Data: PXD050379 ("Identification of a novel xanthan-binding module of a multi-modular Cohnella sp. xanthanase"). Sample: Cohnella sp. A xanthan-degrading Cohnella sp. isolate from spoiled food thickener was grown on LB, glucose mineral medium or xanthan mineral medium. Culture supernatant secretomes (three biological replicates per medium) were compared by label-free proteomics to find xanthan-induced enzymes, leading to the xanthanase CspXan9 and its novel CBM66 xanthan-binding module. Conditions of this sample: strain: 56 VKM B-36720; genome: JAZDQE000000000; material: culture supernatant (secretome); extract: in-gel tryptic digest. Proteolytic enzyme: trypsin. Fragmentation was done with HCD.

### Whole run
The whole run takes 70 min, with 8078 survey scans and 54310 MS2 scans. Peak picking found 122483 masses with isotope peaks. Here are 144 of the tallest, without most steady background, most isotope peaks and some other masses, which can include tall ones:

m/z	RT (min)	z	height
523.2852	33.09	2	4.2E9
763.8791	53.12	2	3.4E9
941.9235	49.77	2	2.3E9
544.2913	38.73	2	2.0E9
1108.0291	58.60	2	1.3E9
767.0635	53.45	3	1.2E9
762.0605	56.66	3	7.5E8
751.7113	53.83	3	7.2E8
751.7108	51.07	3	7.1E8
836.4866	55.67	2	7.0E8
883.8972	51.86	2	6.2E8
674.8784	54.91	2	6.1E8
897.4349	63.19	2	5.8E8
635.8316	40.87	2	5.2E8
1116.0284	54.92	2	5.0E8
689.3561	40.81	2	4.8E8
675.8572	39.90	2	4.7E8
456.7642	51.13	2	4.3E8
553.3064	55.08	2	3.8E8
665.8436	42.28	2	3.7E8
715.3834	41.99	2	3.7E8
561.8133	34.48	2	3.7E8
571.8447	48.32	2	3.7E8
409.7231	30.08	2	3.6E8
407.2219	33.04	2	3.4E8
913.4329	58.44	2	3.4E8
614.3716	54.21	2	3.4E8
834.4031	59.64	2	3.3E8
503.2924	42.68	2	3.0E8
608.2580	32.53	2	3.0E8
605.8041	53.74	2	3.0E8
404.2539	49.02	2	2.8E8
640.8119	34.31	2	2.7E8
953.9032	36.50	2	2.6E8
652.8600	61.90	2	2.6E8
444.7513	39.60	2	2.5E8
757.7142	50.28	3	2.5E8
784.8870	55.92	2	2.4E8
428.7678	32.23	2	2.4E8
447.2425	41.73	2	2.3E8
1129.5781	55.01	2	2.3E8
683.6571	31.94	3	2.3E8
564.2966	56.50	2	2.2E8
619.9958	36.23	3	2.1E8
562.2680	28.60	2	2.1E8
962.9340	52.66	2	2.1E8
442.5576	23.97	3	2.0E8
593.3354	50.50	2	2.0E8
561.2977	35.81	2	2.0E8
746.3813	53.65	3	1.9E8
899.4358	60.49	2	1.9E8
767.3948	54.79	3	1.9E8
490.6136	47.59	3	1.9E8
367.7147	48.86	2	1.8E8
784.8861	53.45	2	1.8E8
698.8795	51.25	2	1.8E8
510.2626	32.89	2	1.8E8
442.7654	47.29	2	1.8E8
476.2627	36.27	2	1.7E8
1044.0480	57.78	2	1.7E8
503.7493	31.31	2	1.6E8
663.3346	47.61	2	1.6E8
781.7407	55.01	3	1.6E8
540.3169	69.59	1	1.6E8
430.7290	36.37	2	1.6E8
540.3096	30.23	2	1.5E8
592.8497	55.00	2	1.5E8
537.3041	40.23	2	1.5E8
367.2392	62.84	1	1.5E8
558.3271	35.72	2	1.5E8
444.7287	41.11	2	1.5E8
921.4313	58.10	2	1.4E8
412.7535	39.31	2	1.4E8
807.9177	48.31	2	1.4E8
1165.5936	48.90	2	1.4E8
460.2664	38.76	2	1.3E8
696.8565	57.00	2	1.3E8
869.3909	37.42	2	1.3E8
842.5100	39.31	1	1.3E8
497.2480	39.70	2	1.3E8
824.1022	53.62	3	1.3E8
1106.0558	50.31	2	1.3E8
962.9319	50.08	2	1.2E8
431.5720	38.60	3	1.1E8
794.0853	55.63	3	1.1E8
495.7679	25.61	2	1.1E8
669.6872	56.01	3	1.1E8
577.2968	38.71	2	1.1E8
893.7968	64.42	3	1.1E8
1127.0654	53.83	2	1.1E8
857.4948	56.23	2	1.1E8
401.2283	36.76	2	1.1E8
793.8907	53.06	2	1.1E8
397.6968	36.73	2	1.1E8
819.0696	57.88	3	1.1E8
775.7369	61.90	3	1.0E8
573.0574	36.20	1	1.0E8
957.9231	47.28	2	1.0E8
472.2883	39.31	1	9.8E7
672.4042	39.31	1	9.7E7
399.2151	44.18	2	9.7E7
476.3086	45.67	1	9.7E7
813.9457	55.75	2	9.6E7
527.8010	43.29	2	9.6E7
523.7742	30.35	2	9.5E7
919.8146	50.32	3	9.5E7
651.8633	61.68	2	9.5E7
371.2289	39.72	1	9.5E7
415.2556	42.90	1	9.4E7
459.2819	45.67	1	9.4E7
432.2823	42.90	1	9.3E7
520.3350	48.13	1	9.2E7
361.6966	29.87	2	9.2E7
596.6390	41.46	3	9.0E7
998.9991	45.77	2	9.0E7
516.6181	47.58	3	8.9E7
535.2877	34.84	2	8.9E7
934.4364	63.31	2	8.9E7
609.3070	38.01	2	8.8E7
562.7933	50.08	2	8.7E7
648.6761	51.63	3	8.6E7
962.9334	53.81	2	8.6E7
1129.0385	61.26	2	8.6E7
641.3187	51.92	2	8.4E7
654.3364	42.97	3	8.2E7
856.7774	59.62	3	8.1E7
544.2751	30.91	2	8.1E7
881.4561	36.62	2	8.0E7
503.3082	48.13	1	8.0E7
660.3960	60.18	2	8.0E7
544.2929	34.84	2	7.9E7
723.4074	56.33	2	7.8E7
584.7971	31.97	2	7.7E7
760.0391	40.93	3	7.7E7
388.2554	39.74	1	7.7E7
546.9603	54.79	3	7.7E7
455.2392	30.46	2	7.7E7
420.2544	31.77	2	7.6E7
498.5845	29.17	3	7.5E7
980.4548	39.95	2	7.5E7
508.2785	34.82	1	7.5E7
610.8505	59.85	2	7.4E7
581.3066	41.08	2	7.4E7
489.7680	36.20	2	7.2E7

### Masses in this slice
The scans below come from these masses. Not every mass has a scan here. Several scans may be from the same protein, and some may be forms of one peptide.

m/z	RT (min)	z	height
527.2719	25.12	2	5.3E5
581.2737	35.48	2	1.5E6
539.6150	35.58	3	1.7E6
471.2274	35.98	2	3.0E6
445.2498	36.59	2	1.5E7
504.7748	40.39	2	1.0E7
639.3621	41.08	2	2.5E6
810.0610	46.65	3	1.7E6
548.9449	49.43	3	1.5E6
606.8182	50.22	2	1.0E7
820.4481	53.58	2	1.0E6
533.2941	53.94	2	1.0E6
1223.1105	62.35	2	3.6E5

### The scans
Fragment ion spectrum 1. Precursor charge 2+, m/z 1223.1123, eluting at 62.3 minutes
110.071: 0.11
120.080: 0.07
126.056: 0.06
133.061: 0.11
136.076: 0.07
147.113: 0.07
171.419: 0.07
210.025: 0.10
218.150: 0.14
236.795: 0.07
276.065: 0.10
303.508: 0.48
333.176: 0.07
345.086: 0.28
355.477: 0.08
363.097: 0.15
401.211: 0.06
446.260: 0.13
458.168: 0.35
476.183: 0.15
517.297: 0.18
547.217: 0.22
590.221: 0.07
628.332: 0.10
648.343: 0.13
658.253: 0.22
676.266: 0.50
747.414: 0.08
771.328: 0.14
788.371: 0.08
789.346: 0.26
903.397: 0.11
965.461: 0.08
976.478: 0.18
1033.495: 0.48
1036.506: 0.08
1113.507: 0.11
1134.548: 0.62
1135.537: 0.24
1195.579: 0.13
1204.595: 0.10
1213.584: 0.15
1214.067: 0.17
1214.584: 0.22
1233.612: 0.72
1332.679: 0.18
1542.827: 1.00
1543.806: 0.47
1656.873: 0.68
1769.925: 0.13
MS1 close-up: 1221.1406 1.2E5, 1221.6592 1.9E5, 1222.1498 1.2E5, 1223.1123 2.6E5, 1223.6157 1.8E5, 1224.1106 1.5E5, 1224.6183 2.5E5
Hits:
#1 DC(cam)SIAEINPLVVTGGGDVMALDAK, almost certain, 99%
Explained peaks: 147.113 is y1 | 218.150 is y2 | 276.065 is b2 | 333.176 is y3 | 345.086 is b3-H2O | 363.097 is b3 | 446.260 is y4 | 458.168 is b4-H2O | 476.183 is b4 | 517.297 is y5 | 547.217 is b5 | 648.343 is y6 | 658.253 is b6-H2O | 676.266 is b6 | 747.414 is y7 | 771.328 is b7-H2O | 789.346 is b7 | 903.397 is b8 | 976.478 is y10 | 1033.495 is y11 | 1113.507 is b10 | 1134.548 is y12 | 1195.579 is b11-NH3 | 1214.584 is precursor-NH3²⁺ | 1233.612 is y13 | 1332.679 is y14 | 1542.827 is y16 | 1656.873 is y17 | 1769.925 is y18

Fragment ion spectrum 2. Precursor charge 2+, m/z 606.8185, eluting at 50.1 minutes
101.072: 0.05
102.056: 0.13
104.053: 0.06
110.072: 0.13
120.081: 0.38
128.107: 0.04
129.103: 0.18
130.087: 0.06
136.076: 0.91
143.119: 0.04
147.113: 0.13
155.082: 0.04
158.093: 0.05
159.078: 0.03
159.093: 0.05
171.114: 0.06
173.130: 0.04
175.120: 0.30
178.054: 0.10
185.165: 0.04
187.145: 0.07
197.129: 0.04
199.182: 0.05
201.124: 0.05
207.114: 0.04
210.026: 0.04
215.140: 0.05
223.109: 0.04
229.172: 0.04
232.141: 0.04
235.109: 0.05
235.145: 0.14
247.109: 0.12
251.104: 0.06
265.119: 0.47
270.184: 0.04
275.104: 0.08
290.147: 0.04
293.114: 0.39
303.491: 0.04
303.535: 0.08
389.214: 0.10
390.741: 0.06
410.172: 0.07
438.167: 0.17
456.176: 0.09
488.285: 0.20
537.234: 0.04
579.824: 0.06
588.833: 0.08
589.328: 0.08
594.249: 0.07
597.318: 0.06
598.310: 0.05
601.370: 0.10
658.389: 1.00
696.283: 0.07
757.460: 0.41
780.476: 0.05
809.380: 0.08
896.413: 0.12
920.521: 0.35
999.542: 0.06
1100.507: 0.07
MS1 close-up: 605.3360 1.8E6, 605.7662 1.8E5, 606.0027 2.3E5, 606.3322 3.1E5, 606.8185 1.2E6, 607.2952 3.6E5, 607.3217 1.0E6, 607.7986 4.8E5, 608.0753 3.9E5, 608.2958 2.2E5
Hits:
#1 EYYVGLVVDR, almost certain, 99%
Explained peaks: 102.056 is a1 | 136.076 is Y immonium | 143.119 is internal-GL-CO | 158.093 is y1-NH3 | 171.114 is internal-GL | 175.120 is y1 | 265.119 is a2 | 270.184 is internal-VGL | 275.104 is b2-H2O | 290.147 is y2 | 293.114 is b2 | 389.214 is y3 | 438.167 is b3-H2O | 456.176 is b3 | 488.285 is y4 | 537.234 is b4-H2O | 598.310 is precursor-NH3²⁺ | 601.370 is y5 | 658.389 is y6 | 757.460 is y7 | 920.521 is y8

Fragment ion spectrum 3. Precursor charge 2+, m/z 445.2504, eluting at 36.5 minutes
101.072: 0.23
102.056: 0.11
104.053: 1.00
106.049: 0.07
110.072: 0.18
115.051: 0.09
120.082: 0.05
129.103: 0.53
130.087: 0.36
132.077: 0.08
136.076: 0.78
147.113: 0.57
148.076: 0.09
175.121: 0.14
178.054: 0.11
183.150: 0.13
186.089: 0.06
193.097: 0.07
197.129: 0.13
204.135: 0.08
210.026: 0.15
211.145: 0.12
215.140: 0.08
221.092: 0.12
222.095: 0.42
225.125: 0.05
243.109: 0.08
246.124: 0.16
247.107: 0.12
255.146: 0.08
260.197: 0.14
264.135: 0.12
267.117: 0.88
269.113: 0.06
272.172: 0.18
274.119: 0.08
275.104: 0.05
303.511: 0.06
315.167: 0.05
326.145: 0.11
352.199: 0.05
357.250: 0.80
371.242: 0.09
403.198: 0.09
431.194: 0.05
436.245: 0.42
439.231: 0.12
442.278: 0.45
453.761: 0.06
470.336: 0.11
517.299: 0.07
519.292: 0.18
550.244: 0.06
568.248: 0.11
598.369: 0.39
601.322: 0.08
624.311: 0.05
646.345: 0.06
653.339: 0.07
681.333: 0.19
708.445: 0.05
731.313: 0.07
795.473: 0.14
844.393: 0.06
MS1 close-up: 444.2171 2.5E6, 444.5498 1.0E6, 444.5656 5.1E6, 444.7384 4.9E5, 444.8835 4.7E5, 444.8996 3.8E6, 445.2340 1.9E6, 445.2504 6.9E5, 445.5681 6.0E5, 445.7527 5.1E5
Hits:
#1 QYGVAVPR, almost certain, 99%
Explained peaks: 101.072 is a1 | 136.076 is Y immonium | 175.121 is y1 | 255.146 is y2-NH3 | 264.135 is a2 | 272.172 is y2 | 274.119 is b2-H2O | 275.104 is b2-NH3 | 371.242 is y3 | 431.194 is b4-NH3 | 436.245 is precursor-H2O²⁺ | 442.278 is y4 | 598.369 is y6

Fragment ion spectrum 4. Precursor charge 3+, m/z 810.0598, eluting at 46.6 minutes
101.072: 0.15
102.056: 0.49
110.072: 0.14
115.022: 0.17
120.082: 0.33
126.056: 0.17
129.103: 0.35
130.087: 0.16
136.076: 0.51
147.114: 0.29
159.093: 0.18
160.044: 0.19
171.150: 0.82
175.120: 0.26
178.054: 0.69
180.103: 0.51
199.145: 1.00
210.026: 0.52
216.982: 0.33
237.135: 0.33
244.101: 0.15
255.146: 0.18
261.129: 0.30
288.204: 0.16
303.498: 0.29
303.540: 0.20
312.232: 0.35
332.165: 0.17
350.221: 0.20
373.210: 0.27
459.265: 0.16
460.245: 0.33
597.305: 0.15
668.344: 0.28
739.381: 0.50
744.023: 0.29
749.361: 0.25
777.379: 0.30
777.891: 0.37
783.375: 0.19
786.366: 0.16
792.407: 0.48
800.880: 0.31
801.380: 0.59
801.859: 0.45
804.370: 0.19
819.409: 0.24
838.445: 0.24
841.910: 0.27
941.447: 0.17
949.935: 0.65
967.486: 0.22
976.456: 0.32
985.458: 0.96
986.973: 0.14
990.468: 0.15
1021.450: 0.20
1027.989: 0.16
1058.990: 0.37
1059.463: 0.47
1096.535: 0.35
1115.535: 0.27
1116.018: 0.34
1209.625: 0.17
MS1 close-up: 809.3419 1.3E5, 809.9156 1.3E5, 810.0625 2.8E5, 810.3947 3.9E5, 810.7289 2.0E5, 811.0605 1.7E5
Hits:
#1 VVLM(ox)ASEEGGTEIEEVAAHSPEK, almost certain, 99%
Explained peaks: 102.056 is E immonium | 110.072 is H immonium | 129.103 is y1-H2O | 130.087 is y1-NH3 | 147.114 is y1 | 171.150 is a2 | 199.145 is b2 | 261.129 is internal-LM(ox) | 312.232 is b3 | 332.165 is internal-LM(ox)A | 373.210 is y3 | 459.265 is b4 | 460.245 is y4 | 597.305 is y5 | 668.344 is y6 | 739.381 is y7 | 777.379 is y15²⁺ | 838.445 is y8 | 841.910 is y16²⁺ | 941.447 is y18-NH3²⁺ | 949.935 is y18²⁺ | 967.486 is y9 | 976.456 is y19-H2O²⁺ | 985.458 is y19²⁺ | 1058.990 is y20²⁺ | 1096.535 is y10 | 1115.535 is y21²⁺ | 1209.625 is y11

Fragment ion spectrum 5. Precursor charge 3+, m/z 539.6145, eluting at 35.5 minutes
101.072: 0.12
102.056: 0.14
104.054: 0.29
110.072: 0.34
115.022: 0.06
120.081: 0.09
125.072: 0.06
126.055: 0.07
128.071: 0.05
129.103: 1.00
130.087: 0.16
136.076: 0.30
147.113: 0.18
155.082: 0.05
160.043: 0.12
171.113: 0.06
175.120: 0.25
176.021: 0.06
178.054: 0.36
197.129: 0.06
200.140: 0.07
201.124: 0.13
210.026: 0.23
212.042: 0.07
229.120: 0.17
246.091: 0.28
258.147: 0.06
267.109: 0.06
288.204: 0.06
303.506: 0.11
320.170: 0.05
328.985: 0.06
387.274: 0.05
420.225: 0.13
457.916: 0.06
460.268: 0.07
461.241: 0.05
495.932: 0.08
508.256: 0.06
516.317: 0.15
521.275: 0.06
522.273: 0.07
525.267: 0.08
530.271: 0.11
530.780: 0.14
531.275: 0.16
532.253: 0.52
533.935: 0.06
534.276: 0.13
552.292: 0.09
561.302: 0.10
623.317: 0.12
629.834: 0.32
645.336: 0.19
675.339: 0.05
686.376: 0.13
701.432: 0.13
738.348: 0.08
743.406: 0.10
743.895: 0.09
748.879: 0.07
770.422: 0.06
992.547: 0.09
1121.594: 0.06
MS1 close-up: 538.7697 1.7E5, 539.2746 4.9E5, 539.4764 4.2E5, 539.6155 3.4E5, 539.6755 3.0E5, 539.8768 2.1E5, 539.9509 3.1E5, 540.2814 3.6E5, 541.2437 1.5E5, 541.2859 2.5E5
Hits:
#1 MNIHEYQGKEVLR, almost certain, 99%
Explained peaks: 101.072 is Q immonium | 102.056 is E immonium | 104.054 is M immonium | 110.072 is H immonium | 136.076 is Y immonium | 175.120 is y1 | 246.091 is b2 | 288.204 is y2 | 387.274 is y3 | 420.225 is y10³⁺ | 457.916 is y11³⁺ | 495.932 is y12³⁺ | 516.317 is y4 | 533.935 is precursor-NH3³⁺ | 552.292 is y9-H2O²⁺ | 561.302 is y9²⁺ | 629.834 is y10²⁺ | 686.376 is y11²⁺ | 701.432 is y6 | 743.406 is y12²⁺ | 992.547 is y8 | 1121.594 is y9

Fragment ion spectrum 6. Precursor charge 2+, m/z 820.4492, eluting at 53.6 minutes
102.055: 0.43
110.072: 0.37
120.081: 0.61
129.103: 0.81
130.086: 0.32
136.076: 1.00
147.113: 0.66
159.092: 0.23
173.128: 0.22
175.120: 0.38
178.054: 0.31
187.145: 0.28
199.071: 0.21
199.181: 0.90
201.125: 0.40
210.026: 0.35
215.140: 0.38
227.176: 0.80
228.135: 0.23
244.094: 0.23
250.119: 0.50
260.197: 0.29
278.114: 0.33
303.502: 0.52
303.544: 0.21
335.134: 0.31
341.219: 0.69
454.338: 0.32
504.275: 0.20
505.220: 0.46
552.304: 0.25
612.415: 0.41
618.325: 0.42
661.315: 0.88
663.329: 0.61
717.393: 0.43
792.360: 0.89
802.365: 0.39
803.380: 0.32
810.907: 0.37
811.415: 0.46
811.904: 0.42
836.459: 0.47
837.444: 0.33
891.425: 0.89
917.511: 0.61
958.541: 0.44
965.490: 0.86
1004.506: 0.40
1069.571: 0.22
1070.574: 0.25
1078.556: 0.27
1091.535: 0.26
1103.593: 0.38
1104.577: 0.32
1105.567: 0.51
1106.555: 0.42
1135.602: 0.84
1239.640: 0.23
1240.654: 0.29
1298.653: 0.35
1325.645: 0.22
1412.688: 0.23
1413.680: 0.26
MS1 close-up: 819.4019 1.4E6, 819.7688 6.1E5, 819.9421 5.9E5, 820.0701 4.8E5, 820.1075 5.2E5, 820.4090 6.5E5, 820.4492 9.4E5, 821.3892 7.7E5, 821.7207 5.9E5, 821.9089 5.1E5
Hits:
#1 LLNYGIEGVQYEIK with an M+1 precursor, almost certain, 99%
Explained peaks: 102.055 is E immonium | 129.103 is y1-H2O | 130.086 is y1-NH3 | 136.076 is Y immonium | 147.113 is y1 | 199.181 is a2 | 227.176 is b2 | 260.197 is y2 | 335.134 is internal-NYG | 341.219 is b3 | 504.275 is b4 | 552.304 is y4 | 663.329 is y5-NH3 | 811.415 is precursor-NH3²⁺ | 836.459 is y7 | 965.490 is y8 | 1069.571 is b10-H2O | 1070.574 is b10-H2O isotope | 1135.602 is y10 | 1298.653 is y11 | 1412.688 is y12 | 1413.680 is y12 isotope

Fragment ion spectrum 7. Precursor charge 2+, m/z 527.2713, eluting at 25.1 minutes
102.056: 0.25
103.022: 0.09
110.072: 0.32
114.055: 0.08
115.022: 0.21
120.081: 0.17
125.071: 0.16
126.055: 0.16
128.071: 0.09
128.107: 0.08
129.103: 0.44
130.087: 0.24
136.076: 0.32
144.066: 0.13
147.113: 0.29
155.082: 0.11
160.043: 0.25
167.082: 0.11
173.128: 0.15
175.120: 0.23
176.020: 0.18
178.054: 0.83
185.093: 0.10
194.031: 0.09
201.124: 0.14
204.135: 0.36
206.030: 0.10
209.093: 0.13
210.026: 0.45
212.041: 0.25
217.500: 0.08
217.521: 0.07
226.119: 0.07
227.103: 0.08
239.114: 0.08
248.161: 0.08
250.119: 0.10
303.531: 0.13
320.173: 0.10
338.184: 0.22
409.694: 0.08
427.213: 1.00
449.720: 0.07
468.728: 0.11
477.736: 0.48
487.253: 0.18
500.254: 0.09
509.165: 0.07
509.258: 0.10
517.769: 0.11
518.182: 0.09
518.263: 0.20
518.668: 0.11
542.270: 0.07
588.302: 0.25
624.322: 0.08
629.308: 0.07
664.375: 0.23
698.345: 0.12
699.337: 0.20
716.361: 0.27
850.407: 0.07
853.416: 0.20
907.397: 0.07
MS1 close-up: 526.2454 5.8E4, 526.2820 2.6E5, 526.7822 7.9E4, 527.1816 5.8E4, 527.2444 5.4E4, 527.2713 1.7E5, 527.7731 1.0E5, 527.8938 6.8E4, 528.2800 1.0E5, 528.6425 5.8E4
Hits:
#1 VTHQTGPEGK, almost certain, 99%
Explained peaks: 102.056 is E immonium | 110.072 is H immonium | 129.103 is y1-H2O | 130.087 is y1-NH3 | 147.113 is y1 | 155.082 is internal-GP | 173.128 is a2 | 201.124 is b2 | 204.135 is y2 | 209.093 is internal-PE-H2O | 227.103 is internal-PE | 239.114 is internal-TH | 320.173 is b3-H2O | 338.184 is b3 | 427.213 is y8²⁺ | 468.728 is y9-H2O²⁺ | 477.736 is y9²⁺ | 487.253 is y5 | 518.263 is precursor-H2O²⁺ | 588.302 is y6 | 698.345 is y7-H2O | 699.337 is y7-NH3 | 716.361 is y7 | 850.407 is b8 | 853.416 is y8

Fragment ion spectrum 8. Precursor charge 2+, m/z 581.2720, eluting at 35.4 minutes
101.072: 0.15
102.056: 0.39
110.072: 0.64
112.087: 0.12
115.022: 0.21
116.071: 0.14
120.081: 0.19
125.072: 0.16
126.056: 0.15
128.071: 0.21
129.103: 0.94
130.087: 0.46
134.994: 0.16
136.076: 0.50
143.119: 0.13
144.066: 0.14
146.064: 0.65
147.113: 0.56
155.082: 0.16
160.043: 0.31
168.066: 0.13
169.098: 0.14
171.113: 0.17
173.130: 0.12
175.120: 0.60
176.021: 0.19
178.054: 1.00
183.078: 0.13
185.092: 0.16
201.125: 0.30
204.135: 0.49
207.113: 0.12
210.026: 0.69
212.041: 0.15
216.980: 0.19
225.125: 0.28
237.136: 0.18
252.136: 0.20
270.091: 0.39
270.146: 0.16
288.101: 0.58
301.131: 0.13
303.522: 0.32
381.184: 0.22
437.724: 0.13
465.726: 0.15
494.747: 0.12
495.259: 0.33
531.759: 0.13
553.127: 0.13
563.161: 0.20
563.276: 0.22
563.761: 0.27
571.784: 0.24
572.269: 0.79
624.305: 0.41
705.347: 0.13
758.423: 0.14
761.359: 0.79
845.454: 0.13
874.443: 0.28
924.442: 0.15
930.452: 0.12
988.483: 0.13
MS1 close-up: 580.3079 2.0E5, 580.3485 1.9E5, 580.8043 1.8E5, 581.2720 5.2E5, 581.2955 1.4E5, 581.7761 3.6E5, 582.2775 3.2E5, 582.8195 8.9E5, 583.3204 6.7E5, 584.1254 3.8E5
Hits:
#1 (ac)-MNIHEYQGK, almost certain, 99%
Explained peaks: 101.072 is Q immonium | 102.056 is E immonium | 110.072 is H immonium | 129.103 is y1-H2O | 130.087 is y1-NH3 | 136.076 is Y immonium | 146.064 is a1 | 147.113 is y1 | 204.135 is y2 | 270.091 is b2-H2O | 288.101 is b2 | 381.184 is y6²⁺ | 437.724 is y7²⁺ | 494.747 is y8²⁺ | 495.259 is y4 | 572.269 is precursor-H2O²⁺ | 624.305 is y5 | 761.359 is y6 | 874.443 is y7 | 988.483 is y8

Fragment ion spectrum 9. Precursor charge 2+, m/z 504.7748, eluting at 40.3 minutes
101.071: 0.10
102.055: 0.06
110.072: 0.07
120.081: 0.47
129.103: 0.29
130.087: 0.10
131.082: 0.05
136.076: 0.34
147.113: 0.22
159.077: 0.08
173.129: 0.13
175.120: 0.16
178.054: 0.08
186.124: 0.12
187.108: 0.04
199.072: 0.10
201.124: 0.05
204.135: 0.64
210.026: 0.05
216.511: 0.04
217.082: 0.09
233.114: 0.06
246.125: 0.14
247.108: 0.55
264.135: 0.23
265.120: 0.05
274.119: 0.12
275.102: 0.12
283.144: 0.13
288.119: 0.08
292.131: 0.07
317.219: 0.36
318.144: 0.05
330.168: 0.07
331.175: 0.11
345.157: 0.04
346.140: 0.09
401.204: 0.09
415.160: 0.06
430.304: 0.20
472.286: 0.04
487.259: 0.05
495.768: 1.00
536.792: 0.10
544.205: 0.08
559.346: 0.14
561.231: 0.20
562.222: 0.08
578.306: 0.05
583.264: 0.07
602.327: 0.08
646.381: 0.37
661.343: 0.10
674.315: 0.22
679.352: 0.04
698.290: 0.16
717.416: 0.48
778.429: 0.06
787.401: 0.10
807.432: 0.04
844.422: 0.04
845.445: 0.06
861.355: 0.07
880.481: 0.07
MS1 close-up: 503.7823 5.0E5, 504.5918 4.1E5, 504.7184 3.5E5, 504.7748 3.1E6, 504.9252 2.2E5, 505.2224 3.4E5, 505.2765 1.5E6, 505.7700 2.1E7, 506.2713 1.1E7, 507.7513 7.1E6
Hits: unidentified

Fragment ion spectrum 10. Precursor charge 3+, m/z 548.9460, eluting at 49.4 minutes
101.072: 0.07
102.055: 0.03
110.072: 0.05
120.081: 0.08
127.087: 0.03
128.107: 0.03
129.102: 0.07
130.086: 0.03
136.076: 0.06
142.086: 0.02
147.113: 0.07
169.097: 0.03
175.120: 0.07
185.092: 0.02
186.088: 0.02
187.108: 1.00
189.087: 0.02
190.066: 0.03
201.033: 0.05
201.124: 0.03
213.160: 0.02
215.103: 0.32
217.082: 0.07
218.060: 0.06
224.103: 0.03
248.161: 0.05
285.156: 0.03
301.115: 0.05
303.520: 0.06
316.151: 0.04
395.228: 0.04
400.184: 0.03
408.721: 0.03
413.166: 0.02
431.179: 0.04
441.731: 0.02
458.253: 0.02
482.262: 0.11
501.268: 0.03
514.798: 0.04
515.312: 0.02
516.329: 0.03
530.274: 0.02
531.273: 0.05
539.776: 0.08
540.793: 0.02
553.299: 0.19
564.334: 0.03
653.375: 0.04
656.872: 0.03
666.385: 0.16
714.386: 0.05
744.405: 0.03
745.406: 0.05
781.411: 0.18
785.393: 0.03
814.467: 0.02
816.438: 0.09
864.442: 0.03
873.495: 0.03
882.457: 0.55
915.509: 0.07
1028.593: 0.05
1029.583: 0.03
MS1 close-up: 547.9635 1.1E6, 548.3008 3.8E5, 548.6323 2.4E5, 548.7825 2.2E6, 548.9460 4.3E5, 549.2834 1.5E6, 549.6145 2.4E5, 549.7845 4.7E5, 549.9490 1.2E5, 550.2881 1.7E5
Hits:
#1 GC(cam)DGQVLVYHDLIR, almost certain, 99%
Explained peaks: 101.072 is Q immonium | 110.072 is H immonium | 136.076 is Y immonium | 175.120 is y1 | 190.066 is a2 | 218.060 is b2 | 408.721 is y6²⁺ | 458.253 is y7²⁺ | 514.798 is y8²⁺ | 564.334 is y9²⁺ | 653.375 is y5 | 656.872 is y11²⁺ | 714.386 is y12²⁺ | 785.393 is y13-H2O²⁺ | 816.438 is y6 | 915.509 is y7 | 1028.593 is y8

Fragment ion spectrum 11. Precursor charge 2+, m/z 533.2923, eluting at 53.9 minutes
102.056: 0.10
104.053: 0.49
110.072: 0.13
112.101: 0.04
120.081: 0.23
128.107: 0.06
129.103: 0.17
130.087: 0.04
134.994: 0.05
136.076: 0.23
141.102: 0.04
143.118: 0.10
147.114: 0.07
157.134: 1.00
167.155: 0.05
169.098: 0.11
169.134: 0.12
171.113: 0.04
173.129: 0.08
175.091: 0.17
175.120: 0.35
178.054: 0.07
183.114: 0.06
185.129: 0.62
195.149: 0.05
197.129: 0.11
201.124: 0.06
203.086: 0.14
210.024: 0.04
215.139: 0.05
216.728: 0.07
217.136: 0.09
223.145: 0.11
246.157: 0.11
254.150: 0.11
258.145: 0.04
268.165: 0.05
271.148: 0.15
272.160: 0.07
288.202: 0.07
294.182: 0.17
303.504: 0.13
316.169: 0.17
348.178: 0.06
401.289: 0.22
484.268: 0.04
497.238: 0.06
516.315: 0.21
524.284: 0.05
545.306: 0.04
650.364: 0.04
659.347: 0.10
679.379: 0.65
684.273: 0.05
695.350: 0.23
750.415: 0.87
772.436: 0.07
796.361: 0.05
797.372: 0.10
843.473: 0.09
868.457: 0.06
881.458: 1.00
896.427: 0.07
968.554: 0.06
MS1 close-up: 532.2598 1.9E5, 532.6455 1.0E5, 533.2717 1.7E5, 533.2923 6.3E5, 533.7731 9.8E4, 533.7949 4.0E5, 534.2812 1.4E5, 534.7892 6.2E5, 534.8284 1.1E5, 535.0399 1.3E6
Hits:
#1 ALMAYDLIR, almost certain, 99%
Explained peaks: 104.053 is M immonium | 136.076 is Y immonium | 157.134 is a2 | 175.091 is internal-MA-CO | 175.120 is y1 | 185.129 is b2 | 203.086 is internal-MA | 288.202 is y2 | 316.169 is b3 | 401.289 is y3 | 516.315 is y4 | 524.284 is precursor-H2O²⁺ | 679.379 is y5 | 750.415 is y6 | 881.458 is y7

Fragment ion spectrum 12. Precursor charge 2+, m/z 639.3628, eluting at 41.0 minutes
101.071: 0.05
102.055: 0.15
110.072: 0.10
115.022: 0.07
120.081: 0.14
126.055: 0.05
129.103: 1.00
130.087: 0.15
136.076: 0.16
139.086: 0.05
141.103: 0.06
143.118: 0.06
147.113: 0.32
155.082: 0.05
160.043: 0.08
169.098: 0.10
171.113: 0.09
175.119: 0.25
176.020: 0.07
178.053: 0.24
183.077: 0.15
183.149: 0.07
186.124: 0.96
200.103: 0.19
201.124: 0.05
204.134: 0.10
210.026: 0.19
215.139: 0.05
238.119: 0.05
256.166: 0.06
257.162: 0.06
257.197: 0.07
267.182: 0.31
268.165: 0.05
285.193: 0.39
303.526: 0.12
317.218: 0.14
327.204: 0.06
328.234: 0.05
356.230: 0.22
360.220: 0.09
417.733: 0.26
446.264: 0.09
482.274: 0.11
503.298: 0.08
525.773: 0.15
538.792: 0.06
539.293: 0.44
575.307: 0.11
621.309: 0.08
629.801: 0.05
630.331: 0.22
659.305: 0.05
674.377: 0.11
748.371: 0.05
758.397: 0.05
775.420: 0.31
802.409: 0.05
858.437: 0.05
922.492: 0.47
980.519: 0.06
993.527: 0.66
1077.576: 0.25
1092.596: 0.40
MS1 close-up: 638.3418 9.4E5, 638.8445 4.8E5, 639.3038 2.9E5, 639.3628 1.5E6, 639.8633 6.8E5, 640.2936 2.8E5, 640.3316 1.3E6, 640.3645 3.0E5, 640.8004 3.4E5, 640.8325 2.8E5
Hits: no peptide assigned

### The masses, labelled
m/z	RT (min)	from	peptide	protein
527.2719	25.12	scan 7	VTHQTGPEGK	sucC
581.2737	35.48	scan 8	(ac)-MNIHEYQGK	sucC
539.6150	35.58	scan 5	MNIHEYQGKEVLR	sucC
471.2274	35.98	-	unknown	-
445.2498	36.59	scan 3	QYGVAVPR	sucC
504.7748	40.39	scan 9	unknown	-
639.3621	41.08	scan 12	unknown	-
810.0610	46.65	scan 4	VVLM(ox)ASEEGGTEIEEVAAHSPEK	sucC
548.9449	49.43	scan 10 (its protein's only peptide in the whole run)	GC(cam)DGQVLVYHDLIR	panB (rests on one peptide)
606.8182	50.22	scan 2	EYYVGLVVDR	sucC
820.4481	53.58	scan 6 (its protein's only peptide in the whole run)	LLNYGIEGVQYEIK with an M+1 precursor	ABC transporter substrate-binding protein (A0ABT6TI00) (rests on one peptide)
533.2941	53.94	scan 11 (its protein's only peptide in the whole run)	ALMAYDLIR	ABC transporter substrate-binding protein (A0ABT6TI00) (rests on one peptide)
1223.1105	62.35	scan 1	DC(cam)SIAEINPLVVTGGGDVMALDAK	a variant or close relative of sucC

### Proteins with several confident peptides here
- Scans 1, 2, 3, 4, 5, 7 and 8: 7 peptides of Succinate--CoA ligase [ADP-forming] subunit beta (sucC, A0ABT6THP0, Cohnella hashimotonis) or of its close relatives.
- Scans 6 and 11: 2 peptides of ABC transporter substrate-binding protein (KB449_15430, A0ABT6TI00, Cohnella hashimotonis). These scans cover residues 381-389 and 397-410 of its 539 residues.